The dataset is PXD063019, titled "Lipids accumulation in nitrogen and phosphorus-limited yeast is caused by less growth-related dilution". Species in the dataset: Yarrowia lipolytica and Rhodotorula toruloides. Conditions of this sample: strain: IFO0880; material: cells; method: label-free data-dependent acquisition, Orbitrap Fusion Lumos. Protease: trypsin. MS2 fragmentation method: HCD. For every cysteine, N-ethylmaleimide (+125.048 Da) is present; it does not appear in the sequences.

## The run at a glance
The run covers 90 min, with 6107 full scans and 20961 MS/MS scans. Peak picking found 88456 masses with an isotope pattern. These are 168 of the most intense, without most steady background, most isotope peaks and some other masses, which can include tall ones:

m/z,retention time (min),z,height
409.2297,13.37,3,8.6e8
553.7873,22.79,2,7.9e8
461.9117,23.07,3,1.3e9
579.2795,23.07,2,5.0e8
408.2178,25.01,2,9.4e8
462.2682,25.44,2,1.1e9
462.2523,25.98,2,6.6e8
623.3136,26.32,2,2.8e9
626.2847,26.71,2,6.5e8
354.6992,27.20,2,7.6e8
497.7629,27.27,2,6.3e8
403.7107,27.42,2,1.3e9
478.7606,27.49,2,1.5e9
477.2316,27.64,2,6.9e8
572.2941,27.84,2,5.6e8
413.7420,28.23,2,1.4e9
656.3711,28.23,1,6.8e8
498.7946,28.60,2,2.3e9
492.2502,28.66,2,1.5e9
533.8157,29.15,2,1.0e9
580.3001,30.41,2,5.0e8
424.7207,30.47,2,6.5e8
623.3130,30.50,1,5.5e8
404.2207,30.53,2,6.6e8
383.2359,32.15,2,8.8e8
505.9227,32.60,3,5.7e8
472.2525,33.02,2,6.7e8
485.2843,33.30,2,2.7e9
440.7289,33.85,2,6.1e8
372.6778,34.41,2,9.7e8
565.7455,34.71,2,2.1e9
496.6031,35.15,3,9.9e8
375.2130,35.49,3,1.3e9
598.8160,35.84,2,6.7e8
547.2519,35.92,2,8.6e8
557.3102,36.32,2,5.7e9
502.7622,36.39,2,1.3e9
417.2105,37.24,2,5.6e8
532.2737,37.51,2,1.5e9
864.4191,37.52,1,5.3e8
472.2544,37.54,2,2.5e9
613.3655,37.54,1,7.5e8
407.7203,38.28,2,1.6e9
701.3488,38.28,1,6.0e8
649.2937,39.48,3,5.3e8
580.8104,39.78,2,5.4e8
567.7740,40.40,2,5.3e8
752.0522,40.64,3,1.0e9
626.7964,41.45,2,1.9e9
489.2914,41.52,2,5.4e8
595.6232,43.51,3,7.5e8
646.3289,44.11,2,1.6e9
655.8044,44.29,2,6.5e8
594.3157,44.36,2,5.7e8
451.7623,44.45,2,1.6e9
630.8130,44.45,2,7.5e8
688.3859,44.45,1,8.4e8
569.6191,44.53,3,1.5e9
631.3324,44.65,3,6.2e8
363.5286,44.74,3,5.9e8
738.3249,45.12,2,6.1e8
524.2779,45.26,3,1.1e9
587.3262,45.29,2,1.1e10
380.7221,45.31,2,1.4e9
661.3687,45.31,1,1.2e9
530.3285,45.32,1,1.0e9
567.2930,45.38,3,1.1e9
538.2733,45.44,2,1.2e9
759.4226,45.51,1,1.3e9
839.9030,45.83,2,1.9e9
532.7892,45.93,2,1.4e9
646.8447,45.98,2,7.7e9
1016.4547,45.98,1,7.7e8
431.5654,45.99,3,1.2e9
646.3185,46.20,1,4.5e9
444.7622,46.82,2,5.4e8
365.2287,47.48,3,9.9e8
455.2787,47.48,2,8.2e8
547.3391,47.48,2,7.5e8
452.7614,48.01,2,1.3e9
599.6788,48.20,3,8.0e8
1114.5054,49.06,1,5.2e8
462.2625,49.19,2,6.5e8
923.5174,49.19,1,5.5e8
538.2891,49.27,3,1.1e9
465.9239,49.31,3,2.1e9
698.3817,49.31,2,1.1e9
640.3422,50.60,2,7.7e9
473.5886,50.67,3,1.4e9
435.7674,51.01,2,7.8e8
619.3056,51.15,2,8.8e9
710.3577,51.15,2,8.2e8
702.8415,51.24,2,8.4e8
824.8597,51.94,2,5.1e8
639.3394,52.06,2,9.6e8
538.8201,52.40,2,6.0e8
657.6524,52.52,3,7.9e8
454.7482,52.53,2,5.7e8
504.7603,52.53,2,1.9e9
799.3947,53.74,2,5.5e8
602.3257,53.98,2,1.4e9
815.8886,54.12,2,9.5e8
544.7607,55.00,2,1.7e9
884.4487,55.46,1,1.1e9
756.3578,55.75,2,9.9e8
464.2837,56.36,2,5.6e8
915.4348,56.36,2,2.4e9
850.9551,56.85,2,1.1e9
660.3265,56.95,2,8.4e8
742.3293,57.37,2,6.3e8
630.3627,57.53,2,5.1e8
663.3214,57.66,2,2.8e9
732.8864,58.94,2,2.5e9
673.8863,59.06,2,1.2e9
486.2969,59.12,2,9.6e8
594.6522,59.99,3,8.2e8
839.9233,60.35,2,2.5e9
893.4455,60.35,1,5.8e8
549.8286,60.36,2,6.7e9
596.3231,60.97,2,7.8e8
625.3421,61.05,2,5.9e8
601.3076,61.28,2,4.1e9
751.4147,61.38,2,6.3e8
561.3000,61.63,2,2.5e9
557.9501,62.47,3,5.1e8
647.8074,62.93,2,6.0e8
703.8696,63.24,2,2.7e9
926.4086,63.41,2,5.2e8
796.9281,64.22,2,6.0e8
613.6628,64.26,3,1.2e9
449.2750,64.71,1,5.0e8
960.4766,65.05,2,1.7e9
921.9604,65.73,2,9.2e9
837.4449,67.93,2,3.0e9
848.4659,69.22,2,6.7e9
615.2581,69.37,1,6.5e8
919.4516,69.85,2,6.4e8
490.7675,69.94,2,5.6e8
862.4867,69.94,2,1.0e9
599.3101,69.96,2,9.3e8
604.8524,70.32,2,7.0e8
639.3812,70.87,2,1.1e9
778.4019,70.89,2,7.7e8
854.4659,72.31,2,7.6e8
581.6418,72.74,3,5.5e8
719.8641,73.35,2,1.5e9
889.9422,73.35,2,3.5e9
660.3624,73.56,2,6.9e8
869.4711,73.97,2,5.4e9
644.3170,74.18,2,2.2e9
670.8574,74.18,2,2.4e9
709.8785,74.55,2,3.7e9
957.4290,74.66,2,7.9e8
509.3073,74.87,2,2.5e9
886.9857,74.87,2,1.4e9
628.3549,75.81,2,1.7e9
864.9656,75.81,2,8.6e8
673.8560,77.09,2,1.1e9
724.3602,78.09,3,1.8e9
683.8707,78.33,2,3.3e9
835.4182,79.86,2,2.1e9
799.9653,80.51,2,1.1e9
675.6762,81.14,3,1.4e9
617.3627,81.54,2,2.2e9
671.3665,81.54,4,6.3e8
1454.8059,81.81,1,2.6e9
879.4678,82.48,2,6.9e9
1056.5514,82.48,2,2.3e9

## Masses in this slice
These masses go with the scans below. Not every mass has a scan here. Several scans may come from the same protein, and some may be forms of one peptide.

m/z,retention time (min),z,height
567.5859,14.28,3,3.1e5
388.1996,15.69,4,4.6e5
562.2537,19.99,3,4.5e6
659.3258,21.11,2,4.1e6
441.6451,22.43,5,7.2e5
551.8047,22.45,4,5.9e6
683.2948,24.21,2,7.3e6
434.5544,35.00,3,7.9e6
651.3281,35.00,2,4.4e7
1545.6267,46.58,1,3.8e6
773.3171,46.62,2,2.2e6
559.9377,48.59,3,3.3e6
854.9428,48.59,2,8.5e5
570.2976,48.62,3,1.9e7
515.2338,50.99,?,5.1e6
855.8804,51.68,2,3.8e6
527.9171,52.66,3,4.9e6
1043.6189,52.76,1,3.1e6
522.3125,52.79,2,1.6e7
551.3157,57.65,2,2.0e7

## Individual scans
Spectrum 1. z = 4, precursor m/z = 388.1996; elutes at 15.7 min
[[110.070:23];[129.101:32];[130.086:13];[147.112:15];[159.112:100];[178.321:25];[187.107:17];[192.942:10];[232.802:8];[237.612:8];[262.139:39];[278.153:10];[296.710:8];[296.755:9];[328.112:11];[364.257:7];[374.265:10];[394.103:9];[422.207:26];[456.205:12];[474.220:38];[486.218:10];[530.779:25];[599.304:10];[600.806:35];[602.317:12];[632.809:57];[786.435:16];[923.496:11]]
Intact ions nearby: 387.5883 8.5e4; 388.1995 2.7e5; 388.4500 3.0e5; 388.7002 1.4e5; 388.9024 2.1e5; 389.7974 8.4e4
Peptide candidates:
1. VSVGM[Oxidation]HHAIKPDDK, probable, 90%
2. VSVGMH[Oxidation]HAIKPDDK, unlikely, 5%
The site of the modification is ambiguous.
Protein: Pyruvate dehydrogenase E1 component subunit alpha (RHTO0S_18e00540g, A0A061BKJ2)
Marked peaks (first sequence): {"159.11": "a(2)+", "632.81": "y(11)++", "262.14": "y(2)+", "474.22": "y(4)+", "600.81": "y(11)-CH4SO++", "129.10": "y(1)-H2O+", "422.21": "y(11)+++", "530.78": "y(9)++", "110.07": "immonium H", "187.11": "b(2)+", "786.44": "y(7)+", "147.11": "y(1)+", "130.09": "y(1)-NH3+", "602.32": "y(5)+", "456.21": "y(4)-H2O+", "923.50": "y(8)+", "328.11": "internal PDD", "237.61": "y(4)++"}

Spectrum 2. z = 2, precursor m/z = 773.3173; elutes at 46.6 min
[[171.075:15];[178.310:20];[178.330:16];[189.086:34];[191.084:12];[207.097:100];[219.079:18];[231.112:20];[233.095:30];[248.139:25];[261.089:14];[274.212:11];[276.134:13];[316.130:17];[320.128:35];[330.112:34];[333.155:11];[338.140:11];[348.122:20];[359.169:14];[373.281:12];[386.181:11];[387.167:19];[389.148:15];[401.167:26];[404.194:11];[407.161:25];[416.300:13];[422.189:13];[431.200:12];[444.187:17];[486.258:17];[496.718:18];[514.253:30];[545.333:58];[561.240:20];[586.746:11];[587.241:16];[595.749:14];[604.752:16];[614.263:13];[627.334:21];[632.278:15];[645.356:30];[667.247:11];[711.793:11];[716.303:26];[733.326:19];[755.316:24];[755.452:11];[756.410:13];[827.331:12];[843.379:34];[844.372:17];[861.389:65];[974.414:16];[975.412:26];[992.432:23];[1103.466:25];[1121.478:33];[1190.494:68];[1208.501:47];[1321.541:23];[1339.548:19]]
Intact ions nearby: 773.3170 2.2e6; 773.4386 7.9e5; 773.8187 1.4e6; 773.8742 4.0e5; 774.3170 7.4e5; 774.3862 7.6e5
Peptide candidates:
1. QFGAGGNTQMESMTS, confident, 99%
Protein: Pyruvate dehydrogenase E1 component subunit alpha (RHTO0S_18e00540g, A0A061BKJ2)
Marked peaks: {"207.10": "y(2)+", "1190.49": "b(12)-H2O+", "861.39": "b(9)+", "1208.50": "b(12)+", "320.13": "y(3)-H2O+", "330.11": "internal MES-H2O", "189.09": "y(2)-H2O+", "843.38": "b(9)-H2O+", "1121.48": "b(11)+", "233.10": "internal MT", "716.30": "b(8)-NH3+", "975.41": "b(10)-NH3+", "1103.47": "b(11)-H2O+", "248.14": "a(2)+", "407.16": "y(4)-H2O+", "992.43": "b(10)+", "1321.54": "b(13)-H2O+", "348.12": "internal MES", "1339.55": "b(13)+", "387.17": "b(4)-NH3+", "733.33": "b(8)+", "219.08": "internal SM", "316.13": "b(3)-NH3+", "444.19": "b(5)-NH3+", "844.37": "b(9)-NH3+", "974.41": "b(10)-H2O+", "632.28": "b(7)+", "389.15": "internal QME", "261.09": "internal ME", "276.13": "b(2)+", "614.26": "b(7)-H2O+", "191.08": "internal SM-CO", "667.25": "y(6)-H2O+", "386.18": "b(4)-H2O+", "404.19": "b(4)+", "333.16": "b(3)+", "338.14": "y(3)+"}

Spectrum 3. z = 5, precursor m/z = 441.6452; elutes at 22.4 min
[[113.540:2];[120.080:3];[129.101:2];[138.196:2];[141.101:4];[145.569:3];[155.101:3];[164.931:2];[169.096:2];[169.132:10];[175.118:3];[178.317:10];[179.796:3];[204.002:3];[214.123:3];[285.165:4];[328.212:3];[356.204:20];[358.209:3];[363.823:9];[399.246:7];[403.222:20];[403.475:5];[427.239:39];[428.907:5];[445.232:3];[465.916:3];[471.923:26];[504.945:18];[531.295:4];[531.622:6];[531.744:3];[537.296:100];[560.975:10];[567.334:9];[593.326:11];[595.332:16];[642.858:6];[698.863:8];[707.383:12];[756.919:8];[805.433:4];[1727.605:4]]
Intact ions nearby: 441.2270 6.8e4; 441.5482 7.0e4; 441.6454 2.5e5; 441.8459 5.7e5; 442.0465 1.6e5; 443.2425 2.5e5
Peptide candidates:
1. RQAAPAPVETSARPSSARPVR, probable, 90%
Protein: Tr-type G domain-containing protein (AAT19DRAFT_13326, A0A2T0AE85)
Marked peaks: {"537.30": "y(15)+++", "427.24": "b(4)+", "471.92": "y(13)+++", "356.20": "b(3)+", "504.95": "y(14)+++", "595.33": "b(6)+", "707.38": "y(13)++", "593.33": "y(17)+++", "560.98": "y(16)+++", "567.33": "a(6)+", "756.92": "y(14)++", "698.86": "y(13)-NH3++", "399.25": "a(4)+", "642.86": "y(12)++", "428.91": "y(12)+++", "805.43": "y(15)++", "285.17": "b(2)+", "141.10": "internal AP-CO", "214.12": "b(4)++", "328.21": "a(3)+", "175.12": "y(1)+", "169.10": "internal AP"}

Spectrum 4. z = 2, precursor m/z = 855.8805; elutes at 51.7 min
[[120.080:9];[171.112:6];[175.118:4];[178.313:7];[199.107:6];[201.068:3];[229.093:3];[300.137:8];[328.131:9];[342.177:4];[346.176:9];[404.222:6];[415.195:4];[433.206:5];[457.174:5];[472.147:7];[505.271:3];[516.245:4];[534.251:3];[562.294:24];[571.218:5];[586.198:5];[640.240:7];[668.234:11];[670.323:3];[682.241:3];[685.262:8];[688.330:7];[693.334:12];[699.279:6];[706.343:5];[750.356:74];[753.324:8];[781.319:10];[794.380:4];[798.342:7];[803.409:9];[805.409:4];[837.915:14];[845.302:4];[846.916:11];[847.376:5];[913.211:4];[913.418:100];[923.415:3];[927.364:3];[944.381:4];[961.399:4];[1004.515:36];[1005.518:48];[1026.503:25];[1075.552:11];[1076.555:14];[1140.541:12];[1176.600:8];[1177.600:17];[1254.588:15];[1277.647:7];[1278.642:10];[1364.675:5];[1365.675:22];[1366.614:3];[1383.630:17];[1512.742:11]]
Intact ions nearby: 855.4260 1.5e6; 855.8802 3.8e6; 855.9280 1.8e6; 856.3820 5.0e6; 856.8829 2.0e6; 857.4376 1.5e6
Peptide candidates:
1. VCENNLYGMGTSAAR, confident, 99%
Protein: Pyruvate dehydrogenase E1 component subunit alpha (RHTO0S_18e00540g, A0A061BKJ2)
Marked peaks: {"913.42": "y(9)+", "750.36": "y(8)+", "1026.50": "y(10)+", "562.29": "y(6)+", "1383.63": "y(13)+", "1254.59": "y(12)+", "693.33": "y(7)+", "1140.54": "y(11)+", "668.23": "b(5)-NH3+", "781.32": "b(6)-NH3+", "328.13": "b(2)+", "300.14": "a(2)+", "685.26": "b(5)+", "472.15": "internal CEN", "798.34": "b(6)+", "404.22": "y(4)+", "847.38": "precursor-NH3++", "457.17": "b(3)+", "571.22": "b(4)+", "342.18": "internal NNL", "944.38": "b(7)-NH3+", "961.40": "b(7)+", "175.12": "y(1)+", "1366.61": "y(13)-NH3+", "505.27": "y(5)+", "229.09": "internal NN"}

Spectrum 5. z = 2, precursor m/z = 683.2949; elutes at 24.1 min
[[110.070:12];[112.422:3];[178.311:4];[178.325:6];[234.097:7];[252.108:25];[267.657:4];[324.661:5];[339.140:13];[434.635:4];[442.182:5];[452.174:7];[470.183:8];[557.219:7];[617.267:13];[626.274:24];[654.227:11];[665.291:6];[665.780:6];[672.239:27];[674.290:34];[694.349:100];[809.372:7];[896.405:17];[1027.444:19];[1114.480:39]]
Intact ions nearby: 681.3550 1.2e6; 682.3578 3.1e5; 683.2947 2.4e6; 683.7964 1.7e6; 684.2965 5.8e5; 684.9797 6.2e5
Peptide candidates:
1. GGHSMSDPGTTYR, confident, 99%
Protein: Pyruvate dehydrogenase E1 component subunit alpha (RHTO0S_18e00540g, A0A061BKJ2)
Marked peaks: {"694.35": "y(6)+", "1114.48": "y(10)+", "674.29": "precursor-H2O++", "672.24": "b(7)+", "252.11": "b(3)+", "626.27": "y(11)++", "1027.44": "y(9)+", "896.41": "y(8)+", "617.27": "y(11)-H2O++", "339.14": "b(4)+", "110.07": "immonium H", "654.23": "b(7)-H2O+", "470.18": "b(5)+", "809.37": "y(7)+", "557.22": "b(6)+", "234.10": "b(3)-H2O+", "452.17": "b(5)-H2O+", "442.18": "a(5)+"}

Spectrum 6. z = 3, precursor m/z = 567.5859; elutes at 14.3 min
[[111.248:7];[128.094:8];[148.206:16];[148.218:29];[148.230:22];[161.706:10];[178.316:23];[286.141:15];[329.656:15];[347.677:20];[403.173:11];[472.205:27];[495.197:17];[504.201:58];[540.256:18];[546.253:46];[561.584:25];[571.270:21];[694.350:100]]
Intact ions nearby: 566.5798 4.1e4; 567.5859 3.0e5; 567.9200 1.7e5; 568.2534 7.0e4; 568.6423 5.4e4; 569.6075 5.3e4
Peptide candidates:
1. RYGGHSM[Oxidation]SDPGTTYR, likely, 80%
Protein: Pyruvate dehydrogenase E1 component subunit alpha (RHTO0S_18e00540g, A0A061BKJ2), if the peptide is right
Marked peaks: {"694.35": "y(6)+", "504.20": "b(9)++", "546.25": "precursor-CH4SO+++", "561.58": "precursor-H2O+++", "571.27": "b(5)+", "347.68": "y(6)++", "495.20": "b(9)-H2O++", "329.66": "b(6)++", "286.14": "b(5)++", "403.17": "b(7)++"}

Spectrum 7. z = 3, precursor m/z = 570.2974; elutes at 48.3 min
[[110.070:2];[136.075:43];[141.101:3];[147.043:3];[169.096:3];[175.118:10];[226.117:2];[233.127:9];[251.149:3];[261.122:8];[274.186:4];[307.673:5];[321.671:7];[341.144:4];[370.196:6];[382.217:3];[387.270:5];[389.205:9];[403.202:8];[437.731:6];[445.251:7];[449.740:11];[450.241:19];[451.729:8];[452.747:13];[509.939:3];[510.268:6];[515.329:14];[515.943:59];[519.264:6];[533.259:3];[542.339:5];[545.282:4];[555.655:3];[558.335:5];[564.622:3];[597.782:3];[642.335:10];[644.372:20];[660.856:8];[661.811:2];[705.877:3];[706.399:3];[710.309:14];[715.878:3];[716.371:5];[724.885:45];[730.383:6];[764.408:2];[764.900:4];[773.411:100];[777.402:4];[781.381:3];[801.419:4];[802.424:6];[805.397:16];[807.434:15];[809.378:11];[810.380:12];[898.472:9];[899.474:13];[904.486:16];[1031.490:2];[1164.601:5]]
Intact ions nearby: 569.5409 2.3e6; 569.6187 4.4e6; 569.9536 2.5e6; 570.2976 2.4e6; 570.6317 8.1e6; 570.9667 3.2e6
Peptide candidates:
1. YPQRPYPYEQLVR, confident, 99%
Protein: RHTO0S09e05226g1_1 (RHTO0S_09e05226g, A0A061B9F3)
Marked peaks: {"773.41": "y(12)++", "515.94": "y(12)+++", "724.89": "y(11)++", "136.08": "immonium Y", "644.37": "y(5)+", "904.49": "y(7)+", "805.40": "b(6)+", "807.43": "y(6)+", "515.33": "y(4)+", "452.75": "y(7)++", "642.34": "b(5)+", "175.12": "y(1)+", "233.13": "a(2)+", "451.73": "b(7)++", "660.86": "y(10)++", "403.20": "b(6)++", "261.12": "b(2)+", "321.67": "b(5)++", "387.27": "y(3)+", "1164.60": "y(9)+", "716.37": "y(11)-NH3++", "545.28": "b(4)+", "764.90": "y(12)-NH3++", "777.40": "a(6)+", "274.19": "y(2)+", "564.62": "precursor-NH3+++", "715.88": "y(11)-H2O++", "533.26": "b(8)++", "382.22": "internal PQR", "597.78": "b(9)++", "661.81": "b(10)++", "226.12": "internal PQ", "764.41": "y(12)-H2O++"}

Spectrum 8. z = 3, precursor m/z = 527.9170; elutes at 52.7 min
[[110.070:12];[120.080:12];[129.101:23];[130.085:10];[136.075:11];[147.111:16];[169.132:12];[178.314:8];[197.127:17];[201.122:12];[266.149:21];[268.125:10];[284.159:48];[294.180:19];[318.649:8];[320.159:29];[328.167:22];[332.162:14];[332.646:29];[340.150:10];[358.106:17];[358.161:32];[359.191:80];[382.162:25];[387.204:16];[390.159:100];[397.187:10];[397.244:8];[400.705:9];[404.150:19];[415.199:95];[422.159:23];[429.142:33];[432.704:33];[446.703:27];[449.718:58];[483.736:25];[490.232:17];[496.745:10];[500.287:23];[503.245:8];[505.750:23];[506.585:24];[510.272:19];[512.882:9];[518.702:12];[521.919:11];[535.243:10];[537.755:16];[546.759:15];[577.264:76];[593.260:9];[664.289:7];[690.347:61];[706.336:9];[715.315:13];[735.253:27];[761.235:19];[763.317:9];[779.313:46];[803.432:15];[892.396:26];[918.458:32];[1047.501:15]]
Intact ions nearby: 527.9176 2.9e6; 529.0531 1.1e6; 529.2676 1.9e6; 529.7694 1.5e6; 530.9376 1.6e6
Peptide candidates:
1. HM[Oxidation]HIEDILSMPDK, confident, 99%
Protein: RHTO0S09e05226g1_1 (RHTO0S_09e05226g, A0A061B9F3)
Marked peaks: {"390.16": "b(6)++", "359.19": "y(3)+", "577.26": "y(5)+", "690.35": "y(6)+", "779.31": "b(6)+", "918.46": "y(8)+", "358.16": "b(3)-CH4SO+", "332.65": "b(5)++", "446.70": "b(7)++", "892.40": "b(7)+", "506.59": "precursor-CH4SO+++", "422.16": "b(3)+", "129.10": "y(1)-H2O+", "404.15": "b(3)-H2O+", "490.23": "y(4)+", "147.11": "y(1)+", "537.76": "b(9)-H2O++", "546.76": "b(9)++", "803.43": "y(7)+", "1047.50": "y(9)+", "332.16": "internal LSM", "715.32": "b(6)-CH4SO+", "110.07": "immonium H", "201.12": "internal LS", "535.24": "b(4)+", "130.09": "y(1)-NH3+", "268.13": "b(4)++", "503.25": "b(8)++", "664.29": "b(5)+"}

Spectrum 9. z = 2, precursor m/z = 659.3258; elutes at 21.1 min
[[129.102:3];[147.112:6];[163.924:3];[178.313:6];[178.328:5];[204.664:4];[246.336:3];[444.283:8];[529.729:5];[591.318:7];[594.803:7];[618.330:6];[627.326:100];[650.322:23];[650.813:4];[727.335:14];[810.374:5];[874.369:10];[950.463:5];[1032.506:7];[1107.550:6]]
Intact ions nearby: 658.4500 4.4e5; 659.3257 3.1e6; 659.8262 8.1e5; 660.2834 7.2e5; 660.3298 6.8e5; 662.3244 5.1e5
Peptide candidates:
1. ERPTGADM[Oxidation]PSLK, confident, 99%
Protein: RHTO0S09e05226g1_1 (RHTO0S_09e05226g, A0A061B9F3)
Marked peaks: {"627.33": "precursor-CH4SO++", "650.32": "precursor-H2O++", "727.34": "b(7)+", "874.37": "b(8)+", "444.28": "y(4)+", "594.80": "y(11)++", "591.32": "y(5)+", "1032.51": "y(10)+", "147.11": "y(1)+", "529.73": "b(10)++", "810.37": "b(8)-CH4SO+", "650.81": "precursor-NH3++", "129.10": "y(1)-H2O+"}

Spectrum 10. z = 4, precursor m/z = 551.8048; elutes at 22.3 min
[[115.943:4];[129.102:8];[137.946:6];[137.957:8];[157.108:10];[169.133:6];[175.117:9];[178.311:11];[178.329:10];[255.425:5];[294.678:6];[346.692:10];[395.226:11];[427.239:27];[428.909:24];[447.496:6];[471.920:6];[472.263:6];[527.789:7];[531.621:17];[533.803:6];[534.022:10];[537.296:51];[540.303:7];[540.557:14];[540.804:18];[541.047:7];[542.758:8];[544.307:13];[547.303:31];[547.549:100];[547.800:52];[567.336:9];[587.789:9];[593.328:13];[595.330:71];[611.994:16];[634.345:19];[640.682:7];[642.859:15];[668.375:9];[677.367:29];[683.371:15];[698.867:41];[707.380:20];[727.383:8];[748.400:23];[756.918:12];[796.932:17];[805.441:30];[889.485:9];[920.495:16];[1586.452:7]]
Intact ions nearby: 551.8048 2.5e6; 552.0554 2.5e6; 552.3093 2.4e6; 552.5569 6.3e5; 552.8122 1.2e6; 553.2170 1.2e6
The same neutral mass as scan 3, in a different charge state and at about the same time. Recurring here: that scan's y(12)++, y(12)+++, y(13)++, y(13)+++, y(14)++, y(15)++, y(15)+++ and y(17)+++.
Peptide candidates:
1. RQAAPAPVETSARPSSARPVR, confident, 99%
Protein: Tr-type G domain-containing protein (AAT19DRAFT_13326, A0A2T0AE85)
Marked peaks: {"547.55": "precursor-NH3++++", "595.33": "b(6)+", "547.80": "precursor-NH3++++ isotope", "537.30": "y(15)+++", "698.87": "y(13)-NH3++", "547.30": "precursor-H2O++++", "805.44": "y(15)++", "677.37": "b(20)+++", "427.24": "b(4)+", "428.91": "y(12)+++", "748.40": "y(14)-NH3++", "707.38": "y(13)++", "634.35": "y(12)-NH3++", "796.93": "y(15)-NH3++", "611.99": "b(18)+++", "920.50": "b(9)+", "642.86": "y(12)++", "683.37": "y(20)+++", "593.33": "y(17)+++", "756.92": "y(14)++", "395.23": "y(11)+++", "157.11": "y(1)-H2O+", "346.69": "b(7)++", "175.12": "y(1)+", "567.34": "a(6)+", "889.49": "y(17)++", "540.30": "y(10)-NH3++", "640.68": "y(19)+++", "471.92": "y(13)+++"}

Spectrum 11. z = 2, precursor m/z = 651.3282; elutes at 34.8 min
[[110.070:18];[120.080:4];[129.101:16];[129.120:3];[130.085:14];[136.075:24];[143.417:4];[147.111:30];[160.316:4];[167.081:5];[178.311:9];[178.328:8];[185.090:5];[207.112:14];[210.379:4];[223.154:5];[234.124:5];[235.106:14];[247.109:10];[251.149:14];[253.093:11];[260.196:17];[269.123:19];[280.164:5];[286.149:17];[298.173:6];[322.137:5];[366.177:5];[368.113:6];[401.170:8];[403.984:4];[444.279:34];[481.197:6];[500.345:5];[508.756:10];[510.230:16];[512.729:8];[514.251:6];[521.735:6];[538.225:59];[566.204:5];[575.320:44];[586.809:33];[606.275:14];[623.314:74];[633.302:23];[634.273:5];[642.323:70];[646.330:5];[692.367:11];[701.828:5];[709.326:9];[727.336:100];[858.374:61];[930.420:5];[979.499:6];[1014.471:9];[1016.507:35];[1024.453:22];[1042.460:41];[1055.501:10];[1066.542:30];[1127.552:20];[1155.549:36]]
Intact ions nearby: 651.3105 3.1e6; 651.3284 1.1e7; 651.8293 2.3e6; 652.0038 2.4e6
Against scan 9, this peptide measures about 16.00 Da lighter. Shared peaks include that scan's b(7)+, y(1)+ and y(4)+. Shifted by that mass, divided by the ion's charge: that scan's b(8)+ to 858.37, b(10)++ to 521.74, y(5)+ to 575.32, y(10)+ to 1016.51, y(11)++ to 586.81.
Peptide candidates:
1. ERPTGADMPSLK, confident, 99%
Protein: RHTO0S09e05226g1_1 (RHTO0S_09e05226g, A0A061B9F3)
Marked peaks: {"727.34": "b(7)+", "642.32": "precursor-H2O++", "858.37": "b(8)+", "575.32": "y(5)+", "1042.46": "b(10)+", "1155.55": "b(11)+", "1016.51": "y(10)+", "444.28": "y(4)+", "586.81": "y(11)++", "147.11": "y(1)+", "1024.45": "b(10)-H2O+", "1127.55": "a(11)+", "269.12": "b(2)-NH3+", "260.20": "y(2)+", "286.15": "b(2)+", "129.10": "y(1)-H2O+", "130.09": "y(1)-NH3+", "508.76": "y(10)++", "1014.47": "a(10)+", "709.33": "b(7)-H2O+", "512.73": "b(10)-H2O++", "521.74": "b(10)++", "298.17": "internal PSL", "366.18": "b(3)-NH3+", "167.08": "internal PS-H2O", "280.16": "internal PSL-H2O", "185.09": "internal PS"}

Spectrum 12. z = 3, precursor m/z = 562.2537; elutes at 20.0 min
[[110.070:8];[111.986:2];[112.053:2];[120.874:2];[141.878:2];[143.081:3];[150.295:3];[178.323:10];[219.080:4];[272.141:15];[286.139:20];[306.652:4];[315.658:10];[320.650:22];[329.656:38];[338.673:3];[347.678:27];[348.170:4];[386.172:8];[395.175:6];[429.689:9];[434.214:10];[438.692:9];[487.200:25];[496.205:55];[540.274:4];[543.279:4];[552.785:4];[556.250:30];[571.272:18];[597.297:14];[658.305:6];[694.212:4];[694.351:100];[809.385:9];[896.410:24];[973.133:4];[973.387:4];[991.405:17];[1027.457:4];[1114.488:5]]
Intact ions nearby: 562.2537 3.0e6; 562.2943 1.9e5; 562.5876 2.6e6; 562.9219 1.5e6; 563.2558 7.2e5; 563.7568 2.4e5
Against scan 5, the neutral mass is about 319.16 Da heavier. Shared peaks include that scan's y(6)+, y(7)+, y(8)+, y(9)+ and y(10)+. Moved by the same mass: that scan's b(3)+ to 571.27 (b(5)+ here), b(4)+ to 658.31 (b(6)+ here), b(7)+ to 991.41 (b(9)+ here).
Peptide candidates:
1. RYGGHSMSDPGTTYR, confident, 99%
Protein: Pyruvate dehydrogenase E1 component subunit alpha (RHTO0S_18e00540g, A0A061BKJ2)
Marked peaks: {"694.35": "y(6)+", "496.21": "b(9)++", "329.66": "b(6)++", "556.25": "precursor-H2O+++", "347.68": "y(6)++", "487.20": "b(9)-H2O++", "896.41": "y(8)+", "320.65": "b(6)-H2O++", "286.14": "b(5)++", "571.27": "b(5)+", "991.41": "b(9)+", "597.30": "y(5)+", "434.21": "b(4)+", "809.39": "y(7)+", "429.69": "b(8)-H2O++", "438.69": "b(8)++", "110.07": "immonium H", "386.17": "b(7)-H2O++", "658.31": "b(6)+", "395.18": "b(7)++", "1114.49": "y(10)+", "973.39": "b(9)-H2O+", "1027.46": "y(9)+", "219.08": "internal SM", "540.27": "y(4)+", "543.28": "a(5)+", "338.67": "y(6)-H2O++"}

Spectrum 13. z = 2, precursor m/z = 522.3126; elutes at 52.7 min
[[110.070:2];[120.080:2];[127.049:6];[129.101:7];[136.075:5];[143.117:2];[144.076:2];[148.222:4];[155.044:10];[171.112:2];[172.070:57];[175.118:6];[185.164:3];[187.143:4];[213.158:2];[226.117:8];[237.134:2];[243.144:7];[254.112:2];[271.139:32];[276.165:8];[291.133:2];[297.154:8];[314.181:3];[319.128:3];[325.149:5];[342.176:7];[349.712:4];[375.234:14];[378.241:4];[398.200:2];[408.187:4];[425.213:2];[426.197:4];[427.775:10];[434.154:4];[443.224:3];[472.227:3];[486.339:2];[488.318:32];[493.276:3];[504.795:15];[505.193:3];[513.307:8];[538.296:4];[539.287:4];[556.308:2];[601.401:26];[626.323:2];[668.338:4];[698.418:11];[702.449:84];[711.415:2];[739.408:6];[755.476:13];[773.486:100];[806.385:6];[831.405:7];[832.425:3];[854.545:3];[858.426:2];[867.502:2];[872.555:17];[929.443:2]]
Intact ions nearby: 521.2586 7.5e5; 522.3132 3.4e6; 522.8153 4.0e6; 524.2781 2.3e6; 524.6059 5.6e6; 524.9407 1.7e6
Peptide candidates:
1. GNVATILVTR, confident, 99%
Protein: Tr-type G domain-containing protein (AAT19DRAFT_13326, A0A2T0AE85)
Marked peaks: {"773.49": "y(7)+", "702.45": "y(6)+", "172.07": "b(2)+", "271.14": "b(3)+", "488.32": "y(4)+", "601.40": "y(5)+", "872.56": "y(8)+", "375.23": "y(3)+", "755.48": "y(7)-H2O+", "155.04": "b(2)-NH3+", "427.78": "y(8)-H2O++", "276.17": "y(2)+", "513.31": "precursor-H2O++", "342.18": "b(4)+", "243.14": "a(3)+", "175.12": "y(1)+", "325.15": "b(4)-NH3+", "378.24": "y(7)-H2O++", "426.20": "b(5)-NH3+", "538.30": "b(6)-H2O+", "314.18": "a(4)+", "185.16": "internal LV-CO", "443.22": "b(5)+", "854.55": "y(8)-H2O+", "425.21": "b(5)-H2O+", "254.11": "b(3)-NH3+", "171.11": "internal VA", "143.12": "internal VA-CO", "213.16": "internal LV", "144.08": "a(2)+", "556.31": "b(6)+"}

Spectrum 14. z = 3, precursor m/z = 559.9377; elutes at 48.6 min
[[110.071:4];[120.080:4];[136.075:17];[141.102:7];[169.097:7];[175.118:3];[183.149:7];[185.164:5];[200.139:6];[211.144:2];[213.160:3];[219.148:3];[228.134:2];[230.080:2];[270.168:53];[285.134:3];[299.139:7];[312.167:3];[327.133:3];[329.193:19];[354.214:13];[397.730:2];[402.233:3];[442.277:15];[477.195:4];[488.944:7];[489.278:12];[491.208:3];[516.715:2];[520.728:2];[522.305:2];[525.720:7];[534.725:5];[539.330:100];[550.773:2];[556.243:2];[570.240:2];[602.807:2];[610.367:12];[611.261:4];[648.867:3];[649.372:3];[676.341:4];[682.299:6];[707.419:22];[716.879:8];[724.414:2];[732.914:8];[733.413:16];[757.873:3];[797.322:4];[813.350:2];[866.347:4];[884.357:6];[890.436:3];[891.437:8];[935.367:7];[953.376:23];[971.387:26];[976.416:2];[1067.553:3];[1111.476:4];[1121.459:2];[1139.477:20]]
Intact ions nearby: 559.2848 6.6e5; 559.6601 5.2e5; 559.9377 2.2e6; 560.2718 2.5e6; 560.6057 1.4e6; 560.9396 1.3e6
Peptide candidates:
1. YYFHAN[Deamidated]SSPAPIGPR, confident, 99%
Protein: RHTO0S09e05226g1_1 (RHTO0S_09e05226g, A0A061B9F3)
Marked peaks: {"539.33": "y(5)+", "270.17": "y(5)++", "971.39": "b(8)+", "953.38": "b(8)-H2O+", "707.42": "y(7)+", "1139.48": "b(10)+", "329.19": "y(3)+", "136.08": "immonium Y", "442.28": "y(4)+", "354.21": "y(7)++", "610.37": "y(6)+", "299.14": "a(2)+", "183.15": "internal PI-CO", "525.72": "b(9)-H2O++", "141.10": "internal PA-CO", "169.10": "internal PA", "884.36": "b(7)+", "682.30": "b(5)+", "534.73": "b(9)++", "120.08": "immonium F", "797.32": "b(6)+", "676.34": "y(13)++", "477.20": "b(8)-H2O++", "866.35": "b(7)-H2O+", "110.07": "immonium H", "611.26": "b(4)+", "312.17": "y(3)-NH3+", "285.13": "internal FH", "175.12": "y(1)+", "327.13": "b(2)+", "757.87": "y(14)++", "1067.55": "y(11)+", "570.24": "b(10)++", "522.31": "y(5)-NH3+", "397.73": "y(8)++", "1121.46": "b(10)-H2O+", "211.14": "internal PI", "602.81": "y(12)++"}

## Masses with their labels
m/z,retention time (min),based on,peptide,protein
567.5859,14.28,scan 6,RYGGHSM[Oxidation]SDPGTTYR (uncertain),"Pyruvate dehydrogenase E1 component subunit alpha (A0A061BKJ2), if the peptide is right"
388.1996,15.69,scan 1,VSVGM[Oxidation]HHAIKPDDK (site uncertain),Pyruvate dehydrogenase E1 component subunit alpha (A0A061BKJ2)
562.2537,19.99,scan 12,RYGGHSMSDPGTTYR,Pyruvate dehydrogenase E1 component subunit alpha (A0A061BKJ2)
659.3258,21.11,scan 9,ERPTGADM[Oxidation]PSLK,RHTO0S09e05226g1_1 (A0A061B9F3)
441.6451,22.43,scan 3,RQAAPAPVETSARPSSARPVR,Tr-type G domain-containing protein (A0A2T0AE85)
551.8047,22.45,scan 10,RQAAPAPVETSARPSSARPVR,Tr-type G domain-containing protein (A0A2T0AE85)
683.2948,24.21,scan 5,GGHSMSDPGTTYR,Pyruvate dehydrogenase E1 component subunit alpha (A0A061BKJ2)
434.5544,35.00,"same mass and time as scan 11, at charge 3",ERPTGADMPSLK,RHTO0S09e05226g1_1 (A0A061B9F3)
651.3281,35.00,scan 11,ERPTGADMPSLK,RHTO0S09e05226g1_1 (A0A061B9F3)
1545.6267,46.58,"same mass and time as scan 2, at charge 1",QFGAGGNTQMESMTS,Pyruvate dehydrogenase E1 component subunit alpha (A0A061BKJ2)
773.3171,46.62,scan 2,QFGAGGNTQMESMTS,Pyruvate dehydrogenase E1 component subunit alpha (A0A061BKJ2)
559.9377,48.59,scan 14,YYFHAN[Deamidated]SSPAPIGPR,RHTO0S09e05226g1_1 (A0A061B9F3)
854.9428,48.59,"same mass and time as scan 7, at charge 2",YPQRPYPYEQLVR,RHTO0S09e05226g1_1 (A0A061B9F3)
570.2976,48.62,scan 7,YPQRPYPYEQLVR,RHTO0S09e05226g1_1 (A0A061B9F3)
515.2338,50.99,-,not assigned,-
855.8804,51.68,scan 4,VCENNLYGMGTSAAR,Pyruvate dehydrogenase E1 component subunit alpha (A0A061BKJ2)
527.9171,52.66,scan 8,HM[Oxidation]HIEDILSMPDK,RHTO0S09e05226g1_1 (A0A061B9F3)
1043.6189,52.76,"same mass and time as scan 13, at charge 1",GNVATILVTR,Tr-type G domain-containing protein (A0A2T0AE85)
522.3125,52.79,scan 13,GNVATILVTR,Tr-type G domain-containing protein (A0A2T0AE85)
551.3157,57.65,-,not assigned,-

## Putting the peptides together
- Scans 1, 2, 4, 5 and 12: 5 peptides of Pyruvate dehydrogenase E1 component subunit alpha (RHTO0S_18e00540g, A0A061BKJ2). These scans cover residues 109-122, 232-246, 299-313 and 413-427 of its 429 residues. Scan 6 may belong here too.
- Scans 3, 10 and 13: 2 peptides of Tr-type G domain-containing protein (AAT19DRAFT_13326, A0A2T0AE85). These scans cover residues 222-242 and 612-621 of its 965 residues.
- Scans 7, 8, 9, 11 and 14: 4 peptides of RHTO0S09e05226g1_1 (RHTO0S_09e05226g, A0A061B9F3). These scans cover residues 402-414, 489-500, 517-531 and 749-761 of its 1274 residues.